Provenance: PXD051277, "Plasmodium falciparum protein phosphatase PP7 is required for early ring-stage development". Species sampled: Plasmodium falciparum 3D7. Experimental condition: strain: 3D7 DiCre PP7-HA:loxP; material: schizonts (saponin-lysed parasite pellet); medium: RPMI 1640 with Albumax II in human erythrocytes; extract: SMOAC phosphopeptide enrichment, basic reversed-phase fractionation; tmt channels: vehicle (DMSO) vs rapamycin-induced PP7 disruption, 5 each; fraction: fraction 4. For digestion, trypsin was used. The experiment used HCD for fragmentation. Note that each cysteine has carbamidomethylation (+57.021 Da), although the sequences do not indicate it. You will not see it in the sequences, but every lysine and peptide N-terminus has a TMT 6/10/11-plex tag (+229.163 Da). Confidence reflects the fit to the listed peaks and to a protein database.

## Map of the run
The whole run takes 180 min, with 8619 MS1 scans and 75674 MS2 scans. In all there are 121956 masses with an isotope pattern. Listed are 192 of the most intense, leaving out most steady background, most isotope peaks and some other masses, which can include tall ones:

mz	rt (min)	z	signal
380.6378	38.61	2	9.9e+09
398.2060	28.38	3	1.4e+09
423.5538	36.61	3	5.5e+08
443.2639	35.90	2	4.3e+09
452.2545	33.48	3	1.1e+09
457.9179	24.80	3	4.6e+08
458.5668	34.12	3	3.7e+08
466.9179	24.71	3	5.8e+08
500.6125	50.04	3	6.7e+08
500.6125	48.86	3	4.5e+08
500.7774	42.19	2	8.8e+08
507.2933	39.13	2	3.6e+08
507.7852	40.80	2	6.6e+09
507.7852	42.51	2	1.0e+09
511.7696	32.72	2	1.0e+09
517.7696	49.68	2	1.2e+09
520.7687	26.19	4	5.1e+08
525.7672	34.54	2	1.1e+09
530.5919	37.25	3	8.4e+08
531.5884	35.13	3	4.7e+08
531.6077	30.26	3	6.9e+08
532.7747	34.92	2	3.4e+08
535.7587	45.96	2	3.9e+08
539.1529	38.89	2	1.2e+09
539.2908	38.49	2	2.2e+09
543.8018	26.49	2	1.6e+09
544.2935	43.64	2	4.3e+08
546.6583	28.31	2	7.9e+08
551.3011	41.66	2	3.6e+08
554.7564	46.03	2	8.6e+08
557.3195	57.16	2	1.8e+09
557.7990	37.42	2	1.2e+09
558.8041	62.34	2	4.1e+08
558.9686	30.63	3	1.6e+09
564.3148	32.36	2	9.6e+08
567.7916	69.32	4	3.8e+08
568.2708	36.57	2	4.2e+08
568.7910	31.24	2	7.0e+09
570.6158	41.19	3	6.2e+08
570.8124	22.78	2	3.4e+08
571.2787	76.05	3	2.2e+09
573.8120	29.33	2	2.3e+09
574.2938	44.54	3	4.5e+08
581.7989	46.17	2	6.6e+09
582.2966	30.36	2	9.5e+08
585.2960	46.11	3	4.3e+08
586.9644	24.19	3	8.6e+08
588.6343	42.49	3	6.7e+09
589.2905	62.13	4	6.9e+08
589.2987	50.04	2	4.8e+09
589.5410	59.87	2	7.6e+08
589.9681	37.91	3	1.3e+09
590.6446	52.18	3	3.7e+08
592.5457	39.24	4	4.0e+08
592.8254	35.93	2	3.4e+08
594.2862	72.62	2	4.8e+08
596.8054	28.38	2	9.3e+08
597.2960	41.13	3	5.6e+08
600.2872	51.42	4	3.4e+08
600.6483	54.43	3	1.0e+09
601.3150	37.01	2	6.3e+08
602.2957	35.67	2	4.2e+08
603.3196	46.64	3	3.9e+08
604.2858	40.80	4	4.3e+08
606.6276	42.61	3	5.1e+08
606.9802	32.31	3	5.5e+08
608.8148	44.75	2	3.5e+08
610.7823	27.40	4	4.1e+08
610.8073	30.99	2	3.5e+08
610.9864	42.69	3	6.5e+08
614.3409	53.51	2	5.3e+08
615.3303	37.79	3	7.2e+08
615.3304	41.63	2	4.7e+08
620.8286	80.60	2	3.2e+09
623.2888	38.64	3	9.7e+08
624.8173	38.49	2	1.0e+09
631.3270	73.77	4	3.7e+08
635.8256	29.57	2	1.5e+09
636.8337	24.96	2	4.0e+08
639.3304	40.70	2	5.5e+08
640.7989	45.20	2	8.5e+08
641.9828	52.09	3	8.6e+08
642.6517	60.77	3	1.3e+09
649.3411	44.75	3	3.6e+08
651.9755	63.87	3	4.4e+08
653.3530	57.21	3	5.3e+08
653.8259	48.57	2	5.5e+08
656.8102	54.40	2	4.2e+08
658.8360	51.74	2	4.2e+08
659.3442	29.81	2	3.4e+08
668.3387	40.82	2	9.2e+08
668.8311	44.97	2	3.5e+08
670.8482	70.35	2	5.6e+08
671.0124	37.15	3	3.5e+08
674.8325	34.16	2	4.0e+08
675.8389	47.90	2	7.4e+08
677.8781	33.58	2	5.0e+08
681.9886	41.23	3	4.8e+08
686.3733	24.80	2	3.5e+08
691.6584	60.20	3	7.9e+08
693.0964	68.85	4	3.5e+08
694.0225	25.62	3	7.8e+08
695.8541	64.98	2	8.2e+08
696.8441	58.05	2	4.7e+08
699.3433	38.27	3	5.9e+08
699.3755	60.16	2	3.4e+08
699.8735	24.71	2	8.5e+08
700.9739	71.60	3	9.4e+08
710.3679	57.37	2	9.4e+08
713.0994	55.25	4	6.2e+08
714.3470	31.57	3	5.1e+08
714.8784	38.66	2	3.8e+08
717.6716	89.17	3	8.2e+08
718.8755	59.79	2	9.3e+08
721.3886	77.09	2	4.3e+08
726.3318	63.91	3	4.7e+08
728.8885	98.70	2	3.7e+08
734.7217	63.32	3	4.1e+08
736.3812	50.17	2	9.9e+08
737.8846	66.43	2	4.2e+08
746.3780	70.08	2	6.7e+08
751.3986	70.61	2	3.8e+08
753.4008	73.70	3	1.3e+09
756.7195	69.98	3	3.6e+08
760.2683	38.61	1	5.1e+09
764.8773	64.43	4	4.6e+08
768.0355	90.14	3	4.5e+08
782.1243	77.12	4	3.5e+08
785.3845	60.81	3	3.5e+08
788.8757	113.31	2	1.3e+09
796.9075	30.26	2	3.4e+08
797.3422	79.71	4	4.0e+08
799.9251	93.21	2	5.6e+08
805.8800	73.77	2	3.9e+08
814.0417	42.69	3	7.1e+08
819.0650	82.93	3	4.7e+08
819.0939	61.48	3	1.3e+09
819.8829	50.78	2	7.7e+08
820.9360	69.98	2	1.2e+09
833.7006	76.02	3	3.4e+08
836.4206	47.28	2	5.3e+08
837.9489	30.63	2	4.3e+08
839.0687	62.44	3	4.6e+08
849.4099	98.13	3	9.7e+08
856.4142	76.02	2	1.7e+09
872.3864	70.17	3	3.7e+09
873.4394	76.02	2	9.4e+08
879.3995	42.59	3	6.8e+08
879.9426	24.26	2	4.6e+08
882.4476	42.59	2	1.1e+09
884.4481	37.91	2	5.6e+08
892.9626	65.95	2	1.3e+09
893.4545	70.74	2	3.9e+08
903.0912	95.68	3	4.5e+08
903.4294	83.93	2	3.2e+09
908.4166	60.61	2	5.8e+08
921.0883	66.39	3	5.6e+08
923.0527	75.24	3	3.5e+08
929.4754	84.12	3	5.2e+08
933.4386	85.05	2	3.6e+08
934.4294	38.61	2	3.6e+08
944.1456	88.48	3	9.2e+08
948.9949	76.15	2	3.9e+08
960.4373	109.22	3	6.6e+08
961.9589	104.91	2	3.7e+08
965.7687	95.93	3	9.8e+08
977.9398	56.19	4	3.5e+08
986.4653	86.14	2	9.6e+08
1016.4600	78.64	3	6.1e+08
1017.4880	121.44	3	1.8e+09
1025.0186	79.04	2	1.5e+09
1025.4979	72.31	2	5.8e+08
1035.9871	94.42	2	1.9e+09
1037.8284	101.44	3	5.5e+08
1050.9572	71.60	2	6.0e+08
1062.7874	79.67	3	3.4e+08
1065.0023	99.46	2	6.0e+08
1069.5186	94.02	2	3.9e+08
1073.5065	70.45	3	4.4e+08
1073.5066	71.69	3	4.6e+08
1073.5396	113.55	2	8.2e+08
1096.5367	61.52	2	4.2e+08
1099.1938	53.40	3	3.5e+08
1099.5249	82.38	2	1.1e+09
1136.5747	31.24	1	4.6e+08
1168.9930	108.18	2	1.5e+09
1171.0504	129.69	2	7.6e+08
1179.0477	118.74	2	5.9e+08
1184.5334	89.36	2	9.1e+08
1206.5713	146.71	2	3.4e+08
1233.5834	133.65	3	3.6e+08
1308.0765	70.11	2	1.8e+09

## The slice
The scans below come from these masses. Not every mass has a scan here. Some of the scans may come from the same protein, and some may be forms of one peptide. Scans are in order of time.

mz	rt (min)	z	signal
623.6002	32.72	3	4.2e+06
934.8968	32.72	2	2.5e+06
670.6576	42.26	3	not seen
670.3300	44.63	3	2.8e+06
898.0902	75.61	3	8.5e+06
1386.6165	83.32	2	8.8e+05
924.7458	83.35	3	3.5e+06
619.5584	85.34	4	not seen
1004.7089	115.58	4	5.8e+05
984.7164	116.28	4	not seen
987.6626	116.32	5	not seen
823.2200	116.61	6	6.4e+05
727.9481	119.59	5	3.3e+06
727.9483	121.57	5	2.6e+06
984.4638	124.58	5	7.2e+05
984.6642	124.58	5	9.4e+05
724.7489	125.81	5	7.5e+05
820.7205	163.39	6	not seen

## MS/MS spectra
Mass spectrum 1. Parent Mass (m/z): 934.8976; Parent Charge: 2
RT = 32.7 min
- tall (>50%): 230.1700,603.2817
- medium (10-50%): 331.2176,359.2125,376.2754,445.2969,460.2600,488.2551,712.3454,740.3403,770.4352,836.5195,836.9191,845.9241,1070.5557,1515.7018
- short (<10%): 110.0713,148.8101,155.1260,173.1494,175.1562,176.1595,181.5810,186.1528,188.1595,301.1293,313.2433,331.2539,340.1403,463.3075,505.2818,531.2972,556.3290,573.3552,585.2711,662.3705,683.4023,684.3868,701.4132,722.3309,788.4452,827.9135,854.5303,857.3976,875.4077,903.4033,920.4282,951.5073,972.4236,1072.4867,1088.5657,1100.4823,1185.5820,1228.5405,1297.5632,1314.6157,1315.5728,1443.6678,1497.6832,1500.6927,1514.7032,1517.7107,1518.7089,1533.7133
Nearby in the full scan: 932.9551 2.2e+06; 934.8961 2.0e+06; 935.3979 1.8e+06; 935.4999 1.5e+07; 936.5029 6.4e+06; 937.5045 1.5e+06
Possible peptides:
1. EEDHYS[Phospho]QQS[Phospho]K 0.99
Explained peaks:
* 110.0713 = imm(H)
* 230.1700 = intact tag
* 331.2176 = a1
* 359.2125 = b1
* 376.2754 = y1
* 445.2969 = y2-H3PO4
* 460.2600 = a2
* 488.2551 = b2
* 573.3552 = y3-H3PO4
* 585.2711 = b3-H2O
* 603.2817 = b3
* 701.4132 = y4-H3PO4
* 712.3454 = a4
* 722.3309 = b4-H2O
* 740.3403 = b4
* 875.4077 = a5
* 903.4033 = b5
* 972.4236 = b6-H3PO4
* 1100.4823 = b7-H3PO4
* 1228.5405 = b8-H3PO4

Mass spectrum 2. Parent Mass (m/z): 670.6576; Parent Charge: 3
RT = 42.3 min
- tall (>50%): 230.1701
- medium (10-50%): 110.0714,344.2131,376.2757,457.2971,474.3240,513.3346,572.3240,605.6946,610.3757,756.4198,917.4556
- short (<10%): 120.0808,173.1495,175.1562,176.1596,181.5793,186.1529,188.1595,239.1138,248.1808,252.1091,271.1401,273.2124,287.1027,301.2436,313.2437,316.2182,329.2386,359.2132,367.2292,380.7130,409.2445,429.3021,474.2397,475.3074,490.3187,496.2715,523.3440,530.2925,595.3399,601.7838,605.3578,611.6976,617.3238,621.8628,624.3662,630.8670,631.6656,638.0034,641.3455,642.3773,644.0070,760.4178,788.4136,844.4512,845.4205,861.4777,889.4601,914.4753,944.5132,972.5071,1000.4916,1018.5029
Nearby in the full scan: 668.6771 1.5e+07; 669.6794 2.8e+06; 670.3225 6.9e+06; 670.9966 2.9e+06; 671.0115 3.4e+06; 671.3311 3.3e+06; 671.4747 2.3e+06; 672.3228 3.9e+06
Possible peptides:
1. EDRQSSN[Deamidated]S[Phospho]SVSFK 0.45
2. EDRQSSNSS[Phospho]VSFK at M+1 0.10
3. EDRQSSNS[Phospho]SVSFK at M+1 0.10
4. EDRQSS[Phospho]NSSVSFK at M+1 0.10
Explained peaks for the leading candidate:
* 120.0808 = imm(F)
* 230.1701 = intact tag
* 359.2132 = b1
* 376.2757 = y1
* 474.2397 = b2
* 523.3440 = y2
* 610.3757 = y3
* 638.0034 = p-H3PO4^3

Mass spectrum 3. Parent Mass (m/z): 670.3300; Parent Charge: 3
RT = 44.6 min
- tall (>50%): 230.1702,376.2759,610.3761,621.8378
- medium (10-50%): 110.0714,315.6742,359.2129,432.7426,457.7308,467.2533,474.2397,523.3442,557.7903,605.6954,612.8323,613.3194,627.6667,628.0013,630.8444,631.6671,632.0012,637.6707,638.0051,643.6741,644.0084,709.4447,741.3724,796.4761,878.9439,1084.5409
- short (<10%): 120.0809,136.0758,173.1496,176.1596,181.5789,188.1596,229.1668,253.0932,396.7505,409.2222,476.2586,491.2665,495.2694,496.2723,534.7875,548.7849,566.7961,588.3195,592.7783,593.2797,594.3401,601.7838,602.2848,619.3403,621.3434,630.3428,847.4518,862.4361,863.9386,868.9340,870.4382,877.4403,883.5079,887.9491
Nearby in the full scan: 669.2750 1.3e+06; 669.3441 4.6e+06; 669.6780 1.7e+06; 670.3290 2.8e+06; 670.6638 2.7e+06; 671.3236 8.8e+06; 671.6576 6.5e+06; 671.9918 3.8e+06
Possible peptides:
1. EDRQSS[Phospho]NSSVSFK 0.55
2. EDRQS[Phospho]SNSSVSFK 0.45
The peaks do not settle the modification site.
Explained peaks for the leading candidate:
* 120.0809 = imm(F)
* 230.1702 = intact tag
* 315.6742 = b3^2
* 359.2129 = b1
* 376.2759 = y1
* 457.7308 = b6-H3PO4^2
* 474.2397 = b2
* 523.3442 = y2
* 601.7838 = b9-H3PO4^2
* 602.2848 = b9-H3PO4^2 isotope
* 610.3761 = y3
* 613.3194 = b3-NH3
* 630.3428 = b3
* 637.6707 = p-H3PO4^3
* 709.4447 = y4
* 741.3724 = b4-NH3
* 796.4761 = y5
* 883.5079 = y6

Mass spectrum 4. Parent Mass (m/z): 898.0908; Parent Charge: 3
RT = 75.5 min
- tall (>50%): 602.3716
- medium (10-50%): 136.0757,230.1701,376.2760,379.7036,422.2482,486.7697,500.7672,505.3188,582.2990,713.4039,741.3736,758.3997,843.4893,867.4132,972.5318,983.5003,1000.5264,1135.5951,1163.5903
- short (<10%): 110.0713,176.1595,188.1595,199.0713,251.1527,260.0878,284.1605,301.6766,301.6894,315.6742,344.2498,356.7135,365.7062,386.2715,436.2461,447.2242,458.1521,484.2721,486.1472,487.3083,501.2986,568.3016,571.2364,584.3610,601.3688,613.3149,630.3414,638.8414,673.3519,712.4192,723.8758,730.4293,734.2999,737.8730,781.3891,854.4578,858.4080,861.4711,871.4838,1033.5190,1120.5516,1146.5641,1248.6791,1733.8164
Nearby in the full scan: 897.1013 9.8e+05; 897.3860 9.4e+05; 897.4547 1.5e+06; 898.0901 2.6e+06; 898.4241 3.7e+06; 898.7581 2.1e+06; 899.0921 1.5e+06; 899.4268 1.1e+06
Possible peptides:
1. RDEQIEYIS[Phospho]ESGDMQPEK 0.99
Explained peaks:
* 136.0757 = imm(Y)
* 230.1701 = intact tag
* 251.1527 = b2^2
* 260.0878 = internal-SGD
* 301.6894 = y3^2
* 315.6742 = b3^2
* 356.7135 = y4-H2O^2
* 376.2760 = y1
* 379.7036 = b4^2
* 386.2715 = b1
* 436.2461 = b5^2
* 484.2721 = b2-NH3
* 487.3083 = y2-H2O
* 500.7672 = b6^2
* 501.2986 = b2
* 505.3188 = y2
* 582.2990 = b7^2
* 584.3610 = y3-H2O
* 602.3716 = y3
* 613.3149 = b3-NH3
* 630.3414 = b3
* 638.8414 = b8^2
* 673.3519 = b9-H3PO4^2
* 712.4192 = y4-H2O
* 713.4039 = y4-NH3
* 730.4293 = y4
* 737.8730 = b10-H3PO4^2
* 741.3736 = b4-NH3
* 758.3997 = b4
* 781.3891 = b11-H3PO4^2
* 843.4893 = a5
* 854.4578 = b5-NH3
* 861.4711 = y5
* 867.4132 = b13-H3PO4^2
* 871.4838 = b5
* 972.5318 = a6
* 983.5003 = b6-NH3
* 1000.5264 = b6
* 1033.5190 = y7
* 1120.5516 = y8
* 1135.5951 = a7
* 1146.5641 = b7-NH3
* 1163.5903 = b7
* 1733.8164 = b13-H3PO4

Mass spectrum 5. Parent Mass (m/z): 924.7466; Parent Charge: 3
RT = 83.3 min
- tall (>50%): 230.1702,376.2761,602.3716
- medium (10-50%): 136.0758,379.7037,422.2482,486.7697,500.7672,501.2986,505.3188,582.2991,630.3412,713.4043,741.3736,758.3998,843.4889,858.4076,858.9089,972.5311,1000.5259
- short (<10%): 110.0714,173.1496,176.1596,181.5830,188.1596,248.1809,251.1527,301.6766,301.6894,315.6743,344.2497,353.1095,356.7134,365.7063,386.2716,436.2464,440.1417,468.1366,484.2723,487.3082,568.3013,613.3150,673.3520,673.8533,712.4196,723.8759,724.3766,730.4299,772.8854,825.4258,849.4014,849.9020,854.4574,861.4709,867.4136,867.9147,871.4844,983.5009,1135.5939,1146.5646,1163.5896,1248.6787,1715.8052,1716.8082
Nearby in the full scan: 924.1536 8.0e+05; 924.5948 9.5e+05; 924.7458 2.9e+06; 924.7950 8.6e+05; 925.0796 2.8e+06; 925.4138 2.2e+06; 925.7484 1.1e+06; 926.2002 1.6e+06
Relative to scan 4, the neutral mass is about 79.97 Da heavier. The peaks in common include scan 4's b7, b7^2, y1, y2, y3, y3^2, y4 and y5.
Possible peptides:
1. RDEQIEYIS[Phospho]ES[Phospho]GDMQPEK 0.99
Explained peaks:
* 136.0758 = imm(Y)
* 230.1702 = intact tag
* 251.1527 = b2^2
* 301.6894 = y3^2
* 315.6743 = b3^2
* 356.7134 = y4-H2O^2
* 376.2761 = y1
* 379.7037 = b4^2
* 386.2716 = b1
* 436.2464 = b5^2
* 484.2723 = b2-NH3
* 487.3082 = y2-H2O
* 500.7672 = b6^2
* 501.2986 = b2
* 505.3188 = y2
* 582.2991 = b7^2
* 602.3716 = y3
* 613.3150 = b3-NH3
* 630.3412 = b3
* 673.3520 = b9-H3PO4^2
* 673.8533 = b9-H3PO4^2 isotope
* 712.4196 = y4-H2O
* 713.4043 = y4-NH3
* 730.4299 = y4
* 741.3736 = b4-NH3
* 758.3998 = b4
* 843.4889 = a5
* 854.4574 = b5-NH3
* 861.4709 = y5
* 871.4844 = b5
* 972.5311 = a6
* 983.5009 = b6-NH3
* 1000.5259 = b6
* 1135.5939 = a7
* 1146.5646 = b7-NH3
* 1163.5896 = b7

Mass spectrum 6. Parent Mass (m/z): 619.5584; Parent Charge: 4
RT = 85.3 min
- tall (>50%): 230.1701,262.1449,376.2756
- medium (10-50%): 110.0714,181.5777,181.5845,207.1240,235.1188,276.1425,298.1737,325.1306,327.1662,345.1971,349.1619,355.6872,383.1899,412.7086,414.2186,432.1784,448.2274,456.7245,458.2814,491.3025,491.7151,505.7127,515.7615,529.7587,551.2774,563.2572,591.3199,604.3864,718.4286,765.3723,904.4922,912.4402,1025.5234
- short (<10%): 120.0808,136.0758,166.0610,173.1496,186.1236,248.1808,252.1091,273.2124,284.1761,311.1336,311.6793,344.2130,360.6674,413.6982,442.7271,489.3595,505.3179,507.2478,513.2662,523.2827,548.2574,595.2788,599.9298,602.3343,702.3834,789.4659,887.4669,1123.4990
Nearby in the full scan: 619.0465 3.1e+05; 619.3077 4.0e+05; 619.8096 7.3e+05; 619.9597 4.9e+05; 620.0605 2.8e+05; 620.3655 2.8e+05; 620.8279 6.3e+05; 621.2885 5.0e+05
Possible peptides:
1. DS[Phospho]HVDFIPHNVDANLDK at M+1 0.98
Explained peaks:
* 110.0714 = imm(H)
* 120.0808 = imm(F)
* 207.1240 = internal-PH-CO
* 230.1701 = intact tag
* 235.1188 = internal-PH
* 252.1091 = internal-HN
* 276.1425 = b3-H3PO4^2
* 325.1306 = b3^2
* 345.1971 = b1
* 349.1619 = internal-PHN
* 376.2756 = y1
* 383.1899 = b5-H3PO4^2
* 414.2186 = b2-H3PO4
* 432.1784 = b5^2
* 448.2274 = internal-PHNV
* 456.7245 = b6-H3PO4^2
* 491.3025 = y2
* 505.7127 = b6^2
* 513.2662 = b7-H3PO4^2
* 551.2774 = b3-H3PO4
* 563.2572 = internal-PHNVD
* 604.3864 = y3
* 718.4286 = y4
* 765.3723 = b5-H3PO4
* 789.4659 = y5
* 887.4669 = y6-NH3
* 904.4922 = y6
* 912.4402 = b6-H3PO4
* 1025.5234 = b7-H3PO4
* 1123.4990 = b7

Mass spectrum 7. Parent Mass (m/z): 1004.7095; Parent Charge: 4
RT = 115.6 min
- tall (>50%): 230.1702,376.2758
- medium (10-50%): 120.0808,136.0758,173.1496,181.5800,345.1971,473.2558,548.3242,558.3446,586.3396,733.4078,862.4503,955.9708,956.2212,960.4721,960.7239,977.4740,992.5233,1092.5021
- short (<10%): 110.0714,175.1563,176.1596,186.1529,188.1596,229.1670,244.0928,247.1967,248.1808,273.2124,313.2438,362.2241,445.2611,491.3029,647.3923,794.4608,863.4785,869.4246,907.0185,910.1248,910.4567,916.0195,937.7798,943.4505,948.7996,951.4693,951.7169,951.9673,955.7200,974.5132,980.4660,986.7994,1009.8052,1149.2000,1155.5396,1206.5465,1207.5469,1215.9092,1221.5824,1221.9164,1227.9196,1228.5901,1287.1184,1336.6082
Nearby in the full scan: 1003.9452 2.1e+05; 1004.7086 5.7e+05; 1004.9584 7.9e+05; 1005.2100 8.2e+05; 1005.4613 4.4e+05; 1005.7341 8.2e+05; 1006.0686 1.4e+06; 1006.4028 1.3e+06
Possible peptides:
1. DQIFEDDNYVS[Phospho]EREEFKQDES[Phospho]FVGDK 0.70
2. DQIFEDDNY[Phospho]VSEREEFKQDES[Phospho]FVGDK 0.30
The peaks do not settle the modification site.
Explained peaks for the leading candidate:
* 120.0808 = imm(F)
* 136.0758 = imm(Y)
* 230.1702 = intact tag
* 244.0928 = internal-QD
* 345.1971 = b1
* 376.2758 = y1
* 445.2611 = a2
* 473.2558 = b2
* 491.3029 = y2
* 548.3242 = y3
* 558.3446 = a3
* 586.3396 = b3
* 647.3923 = y4
* 733.4078 = b4
* 794.4608 = y5
* 862.4503 = b5
* 863.4785 = y6-H3PO4
* 910.4567 = y11-H2O^2
* 943.4505 = y6-H2O
* 977.4740 = b6
* 992.5233 = y7-H3PO4
* 1092.5021 = b7
* 1206.5465 = b8
* 1207.5469 = b8 isotope

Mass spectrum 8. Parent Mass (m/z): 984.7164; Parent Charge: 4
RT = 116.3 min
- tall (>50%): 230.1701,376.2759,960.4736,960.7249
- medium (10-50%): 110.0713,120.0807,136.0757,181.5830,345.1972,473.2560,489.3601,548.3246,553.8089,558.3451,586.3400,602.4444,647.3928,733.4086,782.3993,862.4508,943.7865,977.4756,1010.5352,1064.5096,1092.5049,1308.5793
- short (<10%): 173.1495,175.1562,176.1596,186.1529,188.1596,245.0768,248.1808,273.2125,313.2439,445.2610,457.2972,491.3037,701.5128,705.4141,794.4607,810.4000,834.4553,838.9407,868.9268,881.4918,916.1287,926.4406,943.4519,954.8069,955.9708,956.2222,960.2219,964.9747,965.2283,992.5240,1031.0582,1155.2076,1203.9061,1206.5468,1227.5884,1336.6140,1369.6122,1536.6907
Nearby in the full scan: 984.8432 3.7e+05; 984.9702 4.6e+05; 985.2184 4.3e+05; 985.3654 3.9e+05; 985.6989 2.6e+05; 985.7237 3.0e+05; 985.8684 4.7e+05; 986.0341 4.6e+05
Possible peptides:
1. DQIFEDDNYVS[Phospho]EREEFKQDESFVGDK 0.95
Explained peaks:
* 120.0807 = imm(F)
* 136.0757 = imm(Y)
* 230.1701 = intact tag
* 245.0768 = internal-ED
* 345.1972 = b1
* 376.2759 = y1
* 445.2610 = a2
* 473.2560 = b2
* 491.3037 = y2
* 548.3246 = y3
* 558.3451 = a3
* 586.3400 = b3
* 647.3928 = y4
* 705.4141 = a4
* 733.4086 = b4
* 794.4607 = y5
* 834.4553 = a5
* 862.4508 = b5
* 881.4918 = y6
* 960.2219 = p-H3PO4^4
* 977.4756 = b6
* 992.5240 = y7-H2O
* 1010.5352 = y7
* 1064.5096 = a7
* 1092.5049 = b7
* 1155.2076 = y24^3
* 1206.5468 = b8
* 1369.6122 = b9

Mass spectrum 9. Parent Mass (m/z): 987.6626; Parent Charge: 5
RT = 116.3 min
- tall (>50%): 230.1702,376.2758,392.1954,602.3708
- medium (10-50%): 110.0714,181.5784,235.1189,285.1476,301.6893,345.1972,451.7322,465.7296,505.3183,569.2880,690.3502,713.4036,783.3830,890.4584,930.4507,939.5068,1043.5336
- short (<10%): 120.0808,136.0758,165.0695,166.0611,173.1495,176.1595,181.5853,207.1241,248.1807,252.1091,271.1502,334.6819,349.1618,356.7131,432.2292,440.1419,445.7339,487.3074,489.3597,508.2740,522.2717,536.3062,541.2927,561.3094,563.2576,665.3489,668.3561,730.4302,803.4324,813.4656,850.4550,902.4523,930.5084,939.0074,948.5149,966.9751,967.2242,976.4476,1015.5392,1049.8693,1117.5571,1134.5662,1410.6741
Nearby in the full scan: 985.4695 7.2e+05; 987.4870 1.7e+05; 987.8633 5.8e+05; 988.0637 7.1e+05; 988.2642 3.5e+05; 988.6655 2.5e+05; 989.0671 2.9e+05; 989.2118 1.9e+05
Possible peptides:
1. DSHVDFIPHNVDANLDKRDEQIEYIS[Phospho]ES[Phospho]GDM[Oxidation]QPEK 0.40
2. DSHVDFIPHNVDANLDKRDEQIEY[Phospho]ISES[Phospho]GDM[Oxidation]QPEK 0.25
3. DSHVDFIPHNVDANLDKRDEQIEY[Phospho]IS[Phospho]ESGDM[Oxidation]QPEK 0.20
The peaks do not settle the modification site.
Explained peaks for the leading candidate:
* 110.0714 = imm(H)
* 120.0808 = imm(F)
* 136.0758 = imm(Y)
* 207.1241 = internal-PH-CO
* 230.1702 = intact tag
* 235.1189 = internal-PH
* 252.1091 = internal-HN
* 285.1476 = b3^2
* 301.6893 = y3^2
* 334.6819 = b4^2
* 345.1972 = b1
* 349.1618 = internal-PHN
* 356.7131 = y4-H2O^2
* 376.2758 = y1
* 392.1954 = b5^2
* 432.2292 = b2
* 465.7296 = b6^2
* 487.3074 = y2-H2O
* 505.3183 = y2
* 522.2717 = b7^2
* 541.2927 = a3
* 563.2576 = internal-PHNVD
* 569.2880 = b3
* 602.3708 = y3
* 668.3561 = b4
* 713.4036 = y4-NH3
* 730.4302 = y4
* 783.3830 = b5
* 813.4656 = y5-CH4SO
* 902.4523 = a6
* 930.4507 = b6
* 1015.5392 = a7
* 1043.5336 = b7

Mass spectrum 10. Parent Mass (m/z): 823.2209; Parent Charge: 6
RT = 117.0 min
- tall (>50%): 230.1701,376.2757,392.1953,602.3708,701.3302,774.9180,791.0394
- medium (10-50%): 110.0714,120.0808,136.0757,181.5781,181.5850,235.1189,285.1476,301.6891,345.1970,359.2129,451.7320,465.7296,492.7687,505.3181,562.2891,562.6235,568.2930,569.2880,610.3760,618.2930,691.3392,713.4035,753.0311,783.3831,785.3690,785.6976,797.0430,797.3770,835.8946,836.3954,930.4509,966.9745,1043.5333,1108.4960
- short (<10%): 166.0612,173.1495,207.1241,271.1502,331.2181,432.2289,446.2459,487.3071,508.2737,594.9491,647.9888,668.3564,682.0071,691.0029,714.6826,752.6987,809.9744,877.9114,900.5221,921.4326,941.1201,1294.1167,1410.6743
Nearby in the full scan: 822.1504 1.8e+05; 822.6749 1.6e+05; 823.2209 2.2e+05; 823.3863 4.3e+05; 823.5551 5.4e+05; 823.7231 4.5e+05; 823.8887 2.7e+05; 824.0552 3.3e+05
Possible peptides:
1. DSHVDFIPHNVDANLDKRDEQIEYIS[Phospho]ES[Phospho]GDM[Oxidation]QPEK 0.50
2. DSHVDFIPHNVDANLDKRDEQIEY[Phospho]ISES[Phospho]GDM[Oxidation]QPEK 0.20
3. DSHVDFIPHNVDANLDKRDEQIEY[Phospho]IS[Phospho]ESGDM[Oxidation]QPEK 0.20
The peaks do not settle the modification site.
Explained peaks for the leading candidate:
* 110.0714 = imm(H)
* 120.0808 = imm(F)
* 136.0757 = imm(Y)
* 230.1701 = intact tag
* 285.1476 = b3^2
* 301.6891 = y3^2
* 345.1970 = b1
* 376.2757 = y1
* 392.1953 = b5^2
* 432.2289 = b2
* 465.7296 = b6^2
* 487.3071 = y2-H2O
* 505.3181 = y2
* 569.2880 = b3
* 602.3708 = y3
* 668.3564 = b4
* 713.4035 = y4-NH3
* 783.3831 = b5
* 930.4509 = b6
* 1043.5333 = b7

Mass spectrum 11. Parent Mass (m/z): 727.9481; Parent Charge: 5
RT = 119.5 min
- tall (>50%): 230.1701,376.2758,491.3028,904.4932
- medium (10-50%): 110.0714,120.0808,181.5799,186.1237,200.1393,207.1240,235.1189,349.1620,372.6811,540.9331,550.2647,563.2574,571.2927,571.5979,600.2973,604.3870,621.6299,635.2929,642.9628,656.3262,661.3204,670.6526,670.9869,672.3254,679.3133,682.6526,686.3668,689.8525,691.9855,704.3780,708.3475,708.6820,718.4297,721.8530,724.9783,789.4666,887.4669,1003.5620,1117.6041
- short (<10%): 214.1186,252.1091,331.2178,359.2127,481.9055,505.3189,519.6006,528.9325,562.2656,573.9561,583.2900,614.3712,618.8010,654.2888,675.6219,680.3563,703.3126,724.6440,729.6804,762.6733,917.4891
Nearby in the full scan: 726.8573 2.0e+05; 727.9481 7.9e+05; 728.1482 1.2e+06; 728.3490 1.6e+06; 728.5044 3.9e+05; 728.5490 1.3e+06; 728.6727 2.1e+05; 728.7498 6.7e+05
Possible peptides:
1. EM[Oxidation]EHM[Oxidation]DKDS[Phospho]HVDFIPHNVDANLDK 0.99
Explained peaks:
* 110.0714 = imm(H)
* 120.0808 = imm(F)
* 186.1237 = internal-NV-CO
* 207.1240 = internal-PH-CO
* 214.1186 = internal-NV
* 230.1701 = intact tag
* 235.1189 = internal-PH
* 252.1091 = internal-HN
* 331.2178 = a1
* 349.1620 = internal-PHN
* 359.2127 = b1
* 376.2758 = y1
* 491.3028 = y2
* 563.2574 = internal-PHNVD
* 571.2927 = b3-CH4SO
* 604.3870 = y3
* 635.2929 = b3
* 675.6219 = b12^3
* 708.3475 = p-H3PO4^5
* 718.4297 = y4
* 724.6440 = b13^3
* 724.9783 = b13^3 isotope
* 789.4666 = y5
* 887.4669 = y6-NH3
* 904.4932 = y6
* 1003.5620 = y7
* 1117.6041 = y8

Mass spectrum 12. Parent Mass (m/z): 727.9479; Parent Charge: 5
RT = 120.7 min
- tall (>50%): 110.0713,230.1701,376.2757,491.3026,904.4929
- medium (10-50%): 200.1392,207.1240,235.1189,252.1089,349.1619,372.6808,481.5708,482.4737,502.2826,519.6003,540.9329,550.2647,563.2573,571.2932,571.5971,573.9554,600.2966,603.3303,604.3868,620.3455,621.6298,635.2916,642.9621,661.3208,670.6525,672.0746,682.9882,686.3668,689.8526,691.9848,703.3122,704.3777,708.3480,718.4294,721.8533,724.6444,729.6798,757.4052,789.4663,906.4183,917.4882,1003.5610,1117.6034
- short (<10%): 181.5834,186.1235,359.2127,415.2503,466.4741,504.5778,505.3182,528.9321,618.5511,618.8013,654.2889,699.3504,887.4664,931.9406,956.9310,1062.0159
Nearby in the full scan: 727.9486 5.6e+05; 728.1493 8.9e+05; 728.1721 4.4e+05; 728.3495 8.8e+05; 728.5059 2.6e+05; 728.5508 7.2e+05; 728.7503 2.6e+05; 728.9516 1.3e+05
Same precursor as scan 11. Shared peaks include that scan's y1, y2, y3, y4, y5, y6, y7 and y8.
Possible peptides:
1. EM[Oxidation]EHM[Oxidation]DKDS[Phospho]HVDFIPHNVDANLDK 0.99
Explained peaks:
* 110.0713 = imm(H)
* 207.1240 = internal-PH-CO
* 230.1701 = intact tag
* 235.1189 = internal-PH
* 252.1089 = internal-HN
* 349.1619 = internal-PHN
* 359.2127 = b1
* 376.2757 = y1
* 491.3026 = y2
* 502.2826 = y7^2
* 563.2573 = internal-PHNVD
* 571.2932 = b3-CH4SO
* 604.3868 = y3
* 635.2916 = b3
* 708.3480 = p-H3PO4^5
* 718.4294 = y4
* 724.6444 = b13^3
* 789.4663 = y5
* 887.4664 = y6-NH3
* 904.4929 = y6
* 906.4183 = b11-H3PO4^2
* 1003.5610 = y7
* 1117.6034 = y8

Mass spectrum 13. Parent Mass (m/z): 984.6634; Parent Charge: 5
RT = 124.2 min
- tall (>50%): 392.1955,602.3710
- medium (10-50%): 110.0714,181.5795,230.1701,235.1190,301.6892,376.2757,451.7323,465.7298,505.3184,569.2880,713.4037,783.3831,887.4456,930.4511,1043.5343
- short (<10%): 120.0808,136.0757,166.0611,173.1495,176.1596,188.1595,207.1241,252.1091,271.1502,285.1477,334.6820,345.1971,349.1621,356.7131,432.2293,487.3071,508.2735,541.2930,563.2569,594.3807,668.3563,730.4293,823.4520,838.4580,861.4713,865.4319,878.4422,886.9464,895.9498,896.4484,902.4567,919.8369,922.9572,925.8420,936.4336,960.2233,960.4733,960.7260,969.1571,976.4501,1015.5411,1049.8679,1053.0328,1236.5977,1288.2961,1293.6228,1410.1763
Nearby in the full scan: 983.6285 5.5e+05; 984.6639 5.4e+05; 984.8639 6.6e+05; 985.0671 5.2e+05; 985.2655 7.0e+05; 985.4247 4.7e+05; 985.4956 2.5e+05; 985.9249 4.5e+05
Possible peptides:
1. DSHVDFIPHNVDANLDKRDEQIEYIS[Phospho]ES[Phospho]GDMQPEK at M+1 0.40
2. DSHVDFIPHNVDANLDKRDEQIEY[Phospho]ISES[Phospho]GDMQPEK at M+1 0.25
3. DSHVDFIPHNVDANLDKRDEQIEY[Phospho]IS[Phospho]ESGDMQPEK at M+1 0.20
The peaks do not settle the modification site.
Explained peaks for the leading candidate:
* 110.0714 = imm(H)
* 120.0808 = imm(F)
* 136.0757 = imm(Y)
* 207.1241 = internal-PH-CO
* 230.1701 = intact tag
* 235.1190 = internal-PH
* 252.1091 = internal-HN
* 285.1477 = b3^2
* 301.6892 = y3^2
* 334.6820 = b4^2
* 345.1971 = b1
* 349.1621 = internal-PHN
* 356.7131 = y4-H2O^2
* 376.2757 = y1
* 392.1955 = b5^2
* 432.2293 = b2
* 465.7298 = b6^2
* 487.3071 = y2-H2O
* 505.3184 = y2
* 541.2930 = a3
* 563.2569 = internal-PHNVD
* 569.2880 = b3
* 602.3710 = y3
* 668.3563 = b4
* 713.4037 = y4-NH3
* 730.4293 = y4
* 783.3831 = b5
* 861.4713 = y5
* 902.4567 = a6
* 930.4511 = b6
* 1015.5411 = a7
* 1043.5343 = b7

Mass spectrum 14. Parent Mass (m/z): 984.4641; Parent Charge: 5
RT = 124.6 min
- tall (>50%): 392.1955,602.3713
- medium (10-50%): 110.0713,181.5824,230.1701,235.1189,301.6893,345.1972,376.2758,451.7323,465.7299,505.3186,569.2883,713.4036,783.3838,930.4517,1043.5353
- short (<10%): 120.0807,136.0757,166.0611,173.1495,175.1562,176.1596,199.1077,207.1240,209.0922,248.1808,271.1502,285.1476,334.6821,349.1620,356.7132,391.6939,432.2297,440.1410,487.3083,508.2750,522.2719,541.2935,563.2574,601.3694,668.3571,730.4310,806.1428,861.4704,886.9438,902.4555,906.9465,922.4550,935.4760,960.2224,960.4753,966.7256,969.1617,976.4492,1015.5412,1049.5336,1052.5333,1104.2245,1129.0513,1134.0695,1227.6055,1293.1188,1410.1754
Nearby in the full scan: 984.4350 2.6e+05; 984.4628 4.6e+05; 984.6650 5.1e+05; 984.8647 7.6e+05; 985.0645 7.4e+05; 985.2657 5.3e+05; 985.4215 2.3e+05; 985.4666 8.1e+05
Possible peptides:
1. DSHVDFIPHNVDANLDKRDEQIEYIS[Phospho]ES[Phospho]GDMQPEK 0.45
2. DSHVDFIPHNVDANLDKRDEQIEY[Phospho]ISES[Phospho]GDMQPEK 0.25
3. DSHVDFIPHNVDANLDKRDEQIEY[Phospho]IS[Phospho]ESGDMQPEK 0.20
The peaks do not settle the modification site.
Explained peaks for the leading candidate:
* 110.0713 = imm(H)
* 120.0807 = imm(F)
* 136.0757 = imm(Y)
* 207.1240 = internal-PH-CO
* 230.1701 = intact tag
* 235.1189 = internal-PH
* 285.1476 = b3^2
* 301.6893 = y3^2
* 334.6821 = b4^2
* 345.1972 = b1
* 349.1620 = internal-PHN
* 356.7132 = y4-H2O^2
* 376.2758 = y1
* 392.1955 = b5^2
* 432.2297 = b2
* 465.7299 = b6^2
* 487.3083 = y2-H2O
* 505.3186 = y2
* 522.2719 = b7^2
* 541.2935 = a3
* 563.2574 = internal-PHNVD
* 569.2883 = b3
* 602.3713 = y3
* 668.3571 = b4
* 713.4036 = y4-NH3
* 730.4310 = y4
* 783.3838 = b5
* 861.4704 = y5
* 902.4555 = a6
* 930.4517 = b6
* 1015.5412 = a7
* 1043.5353 = b7
* 1049.5336 = b23^3

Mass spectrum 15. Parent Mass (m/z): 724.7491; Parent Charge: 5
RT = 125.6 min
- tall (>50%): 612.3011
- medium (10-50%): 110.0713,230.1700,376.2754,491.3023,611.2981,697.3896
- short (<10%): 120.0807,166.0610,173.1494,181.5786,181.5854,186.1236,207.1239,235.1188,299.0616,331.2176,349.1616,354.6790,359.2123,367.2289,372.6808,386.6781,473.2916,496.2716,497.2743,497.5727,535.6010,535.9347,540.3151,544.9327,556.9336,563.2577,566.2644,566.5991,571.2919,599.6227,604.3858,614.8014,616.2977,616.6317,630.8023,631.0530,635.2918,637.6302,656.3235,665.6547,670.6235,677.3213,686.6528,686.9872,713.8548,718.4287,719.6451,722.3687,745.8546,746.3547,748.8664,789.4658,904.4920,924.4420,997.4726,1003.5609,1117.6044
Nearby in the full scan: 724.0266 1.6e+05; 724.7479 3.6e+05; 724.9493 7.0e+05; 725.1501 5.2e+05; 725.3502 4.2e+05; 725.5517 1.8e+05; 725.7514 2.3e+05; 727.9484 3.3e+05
Relative to scan 12, the neutral mass is about 15.99 Da lighter. The peaks in common include scan 12's y1, y2, y3, y4, y5, y6, y7 and y8.
Possible peptides:
1. EM[Oxidation]EHMDKDS[Phospho]HVDFIPHNVDANLDK 0.98
Explained peaks:
* 110.0713 = imm(H)
* 120.0807 = imm(F)
* 230.1700 = intact tag
* 331.2176 = a1
* 349.1616 = internal-PHN
* 359.2123 = b1
* 376.2754 = y1
* 386.6781 = b4^2
* 473.2916 = y2-H2O
* 491.3023 = y2
* 497.5727 = b8^3
* 563.2577 = internal-PHNVD
* 571.2919 = b3-CH4SO
* 604.3858 = y3
* 635.2918 = b3
* 718.4287 = y4
* 745.8546 = b8^2
* 746.3547 = b8^2 isotope
* 789.4658 = y5
* 904.4920 = y6
* 1003.5609 = y7
* 1117.6044 = y8

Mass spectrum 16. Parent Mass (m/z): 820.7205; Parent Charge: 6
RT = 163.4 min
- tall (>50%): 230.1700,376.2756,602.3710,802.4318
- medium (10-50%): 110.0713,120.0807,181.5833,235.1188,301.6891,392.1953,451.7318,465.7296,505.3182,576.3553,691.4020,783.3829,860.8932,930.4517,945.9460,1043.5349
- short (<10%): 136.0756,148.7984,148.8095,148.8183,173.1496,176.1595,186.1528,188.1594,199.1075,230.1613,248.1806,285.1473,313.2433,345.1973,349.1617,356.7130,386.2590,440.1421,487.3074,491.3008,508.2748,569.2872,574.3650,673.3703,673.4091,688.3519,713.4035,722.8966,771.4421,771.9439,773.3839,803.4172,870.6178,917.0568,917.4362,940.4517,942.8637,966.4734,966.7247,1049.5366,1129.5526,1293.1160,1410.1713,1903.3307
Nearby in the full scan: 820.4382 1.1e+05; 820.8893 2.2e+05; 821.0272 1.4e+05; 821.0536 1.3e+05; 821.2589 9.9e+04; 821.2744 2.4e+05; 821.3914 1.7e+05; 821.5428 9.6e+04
Possible peptides:
1. DSHVDFIPHNVDANLDKRDEQIEYIS[Phospho]ES[Phospho]GDMQPEK at M+1 0.45
2. DSHVDFIPHNVDANLDKRDEQIEY[Phospho]ISES[Phospho]GDMQPEK at M+1 0.25
3. DSHVDFIPHNVDANLDKRDEQIEY[Phospho]IS[Phospho]ESGDMQPEK at M+1 0.20
The peaks do not settle the modification site.
Explained peaks for the leading candidate:
* 110.0713 = imm(H)
* 120.0807 = imm(F)
* 136.0756 = imm(Y)
* 230.1700 = intact tag
* 235.1188 = internal-PH
* 285.1473 = b3^2
* 301.6891 = y3^2
* 345.1973 = b1
* 349.1617 = internal-PHN
* 356.7130 = y4-H2O^2
* 376.2756 = y1
* 392.1953 = b5^2
* 465.7296 = b6^2
* 487.3074 = y2-H2O
* 505.3182 = y2
* 569.2872 = b3
* 602.3710 = y3
* 713.4035 = y4-NH3
* 783.3829 = b5
* 930.4517 = b6
* 942.8637 = y13-NH3^2
* 1043.5349 = b7
* 1049.5366 = b23^3

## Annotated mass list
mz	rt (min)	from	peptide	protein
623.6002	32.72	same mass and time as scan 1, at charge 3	EEDHYS[Phospho]QQS[Phospho]K	Uncharacterized protein (Q8I544)
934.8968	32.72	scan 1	EEDHYS[Phospho]QQS[Phospho]K	Uncharacterized protein (Q8I544)
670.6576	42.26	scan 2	EDRQSSN[Deamidated]S[Phospho]SVSFK (only a guess)	Uncharacterized protein (Q8I544), if the peptide is right
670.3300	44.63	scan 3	EDRQSS[Phospho]NSSVSFK (site uncertain)	Uncharacterized protein (Q8I544)
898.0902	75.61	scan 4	RDEQIEYIS[Phospho]ESGDMQPEK	Uncharacterized protein (Q8I544)
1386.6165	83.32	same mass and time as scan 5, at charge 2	RDEQIEYIS[Phospho]ES[Phospho]GDMQPEK	Uncharacterized protein (Q8I544)
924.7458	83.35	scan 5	RDEQIEYIS[Phospho]ES[Phospho]GDMQPEK	Uncharacterized protein (Q8I544)
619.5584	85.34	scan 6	DS[Phospho]HVDFIPHNVDANLDK at M+1	Uncharacterized protein (Q8I544)
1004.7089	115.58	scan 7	DQIFEDDNYVS[Phospho]EREEFKQDES[Phospho]FVGDK (site uncertain)	Uncharacterized protein (Q8I544)
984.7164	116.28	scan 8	DQIFEDDNYVS[Phospho]EREEFKQDESFVGDK	Uncharacterized protein (Q8I544)
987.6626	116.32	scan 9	DSHVDFIPHNVDANLDKRDEQIEYIS[Phospho]ES[Phospho]GDM[Oxidation]QPEK (site uncertain)	Uncharacterized protein (Q8I544)
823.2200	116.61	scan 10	DSHVDFIPHNVDANLDKRDEQIEYIS[Phospho]ES[Phospho]GDM[Oxidation]QPEK (site uncertain)	Uncharacterized protein (Q8I544)
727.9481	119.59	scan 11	EM[Oxidation]EHM[Oxidation]DKDS[Phospho]HVDFIPHNVDANLDK	Uncharacterized protein (Q8I544)
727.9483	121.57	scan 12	EM[Oxidation]EHM[Oxidation]DKDS[Phospho]HVDFIPHNVDANLDK	Uncharacterized protein (Q8I544)
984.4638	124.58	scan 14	DSHVDFIPHNVDANLDKRDEQIEYIS[Phospho]ES[Phospho]GDMQPEK (site uncertain)	Uncharacterized protein (Q8I544)
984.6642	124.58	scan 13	DSHVDFIPHNVDANLDKRDEQIEYIS[Phospho]ES[Phospho]GDMQPEK at M+1 (site uncertain)	Uncharacterized protein (Q8I544)
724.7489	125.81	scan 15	EM[Oxidation]EHMDKDS[Phospho]HVDFIPHNVDANLDK	Uncharacterized protein (Q8I544)
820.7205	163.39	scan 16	DSHVDFIPHNVDANLDKRDEQIEYIS[Phospho]ES[Phospho]GDMQPEK at M+1 (site uncertain)	Uncharacterized protein (Q8I544)

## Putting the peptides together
- Scans 1, 3, 4, 5, 6, 7, 8, 9, 10, 11, 12, 13, 14, 15 and 16: 7 peptides of Uncharacterized protein (PF3D7_1237900, Q8I544). These scans cover residues 277-289, 308-359 and 656-681 of its 1188 residues. Scan 2 may belong here too.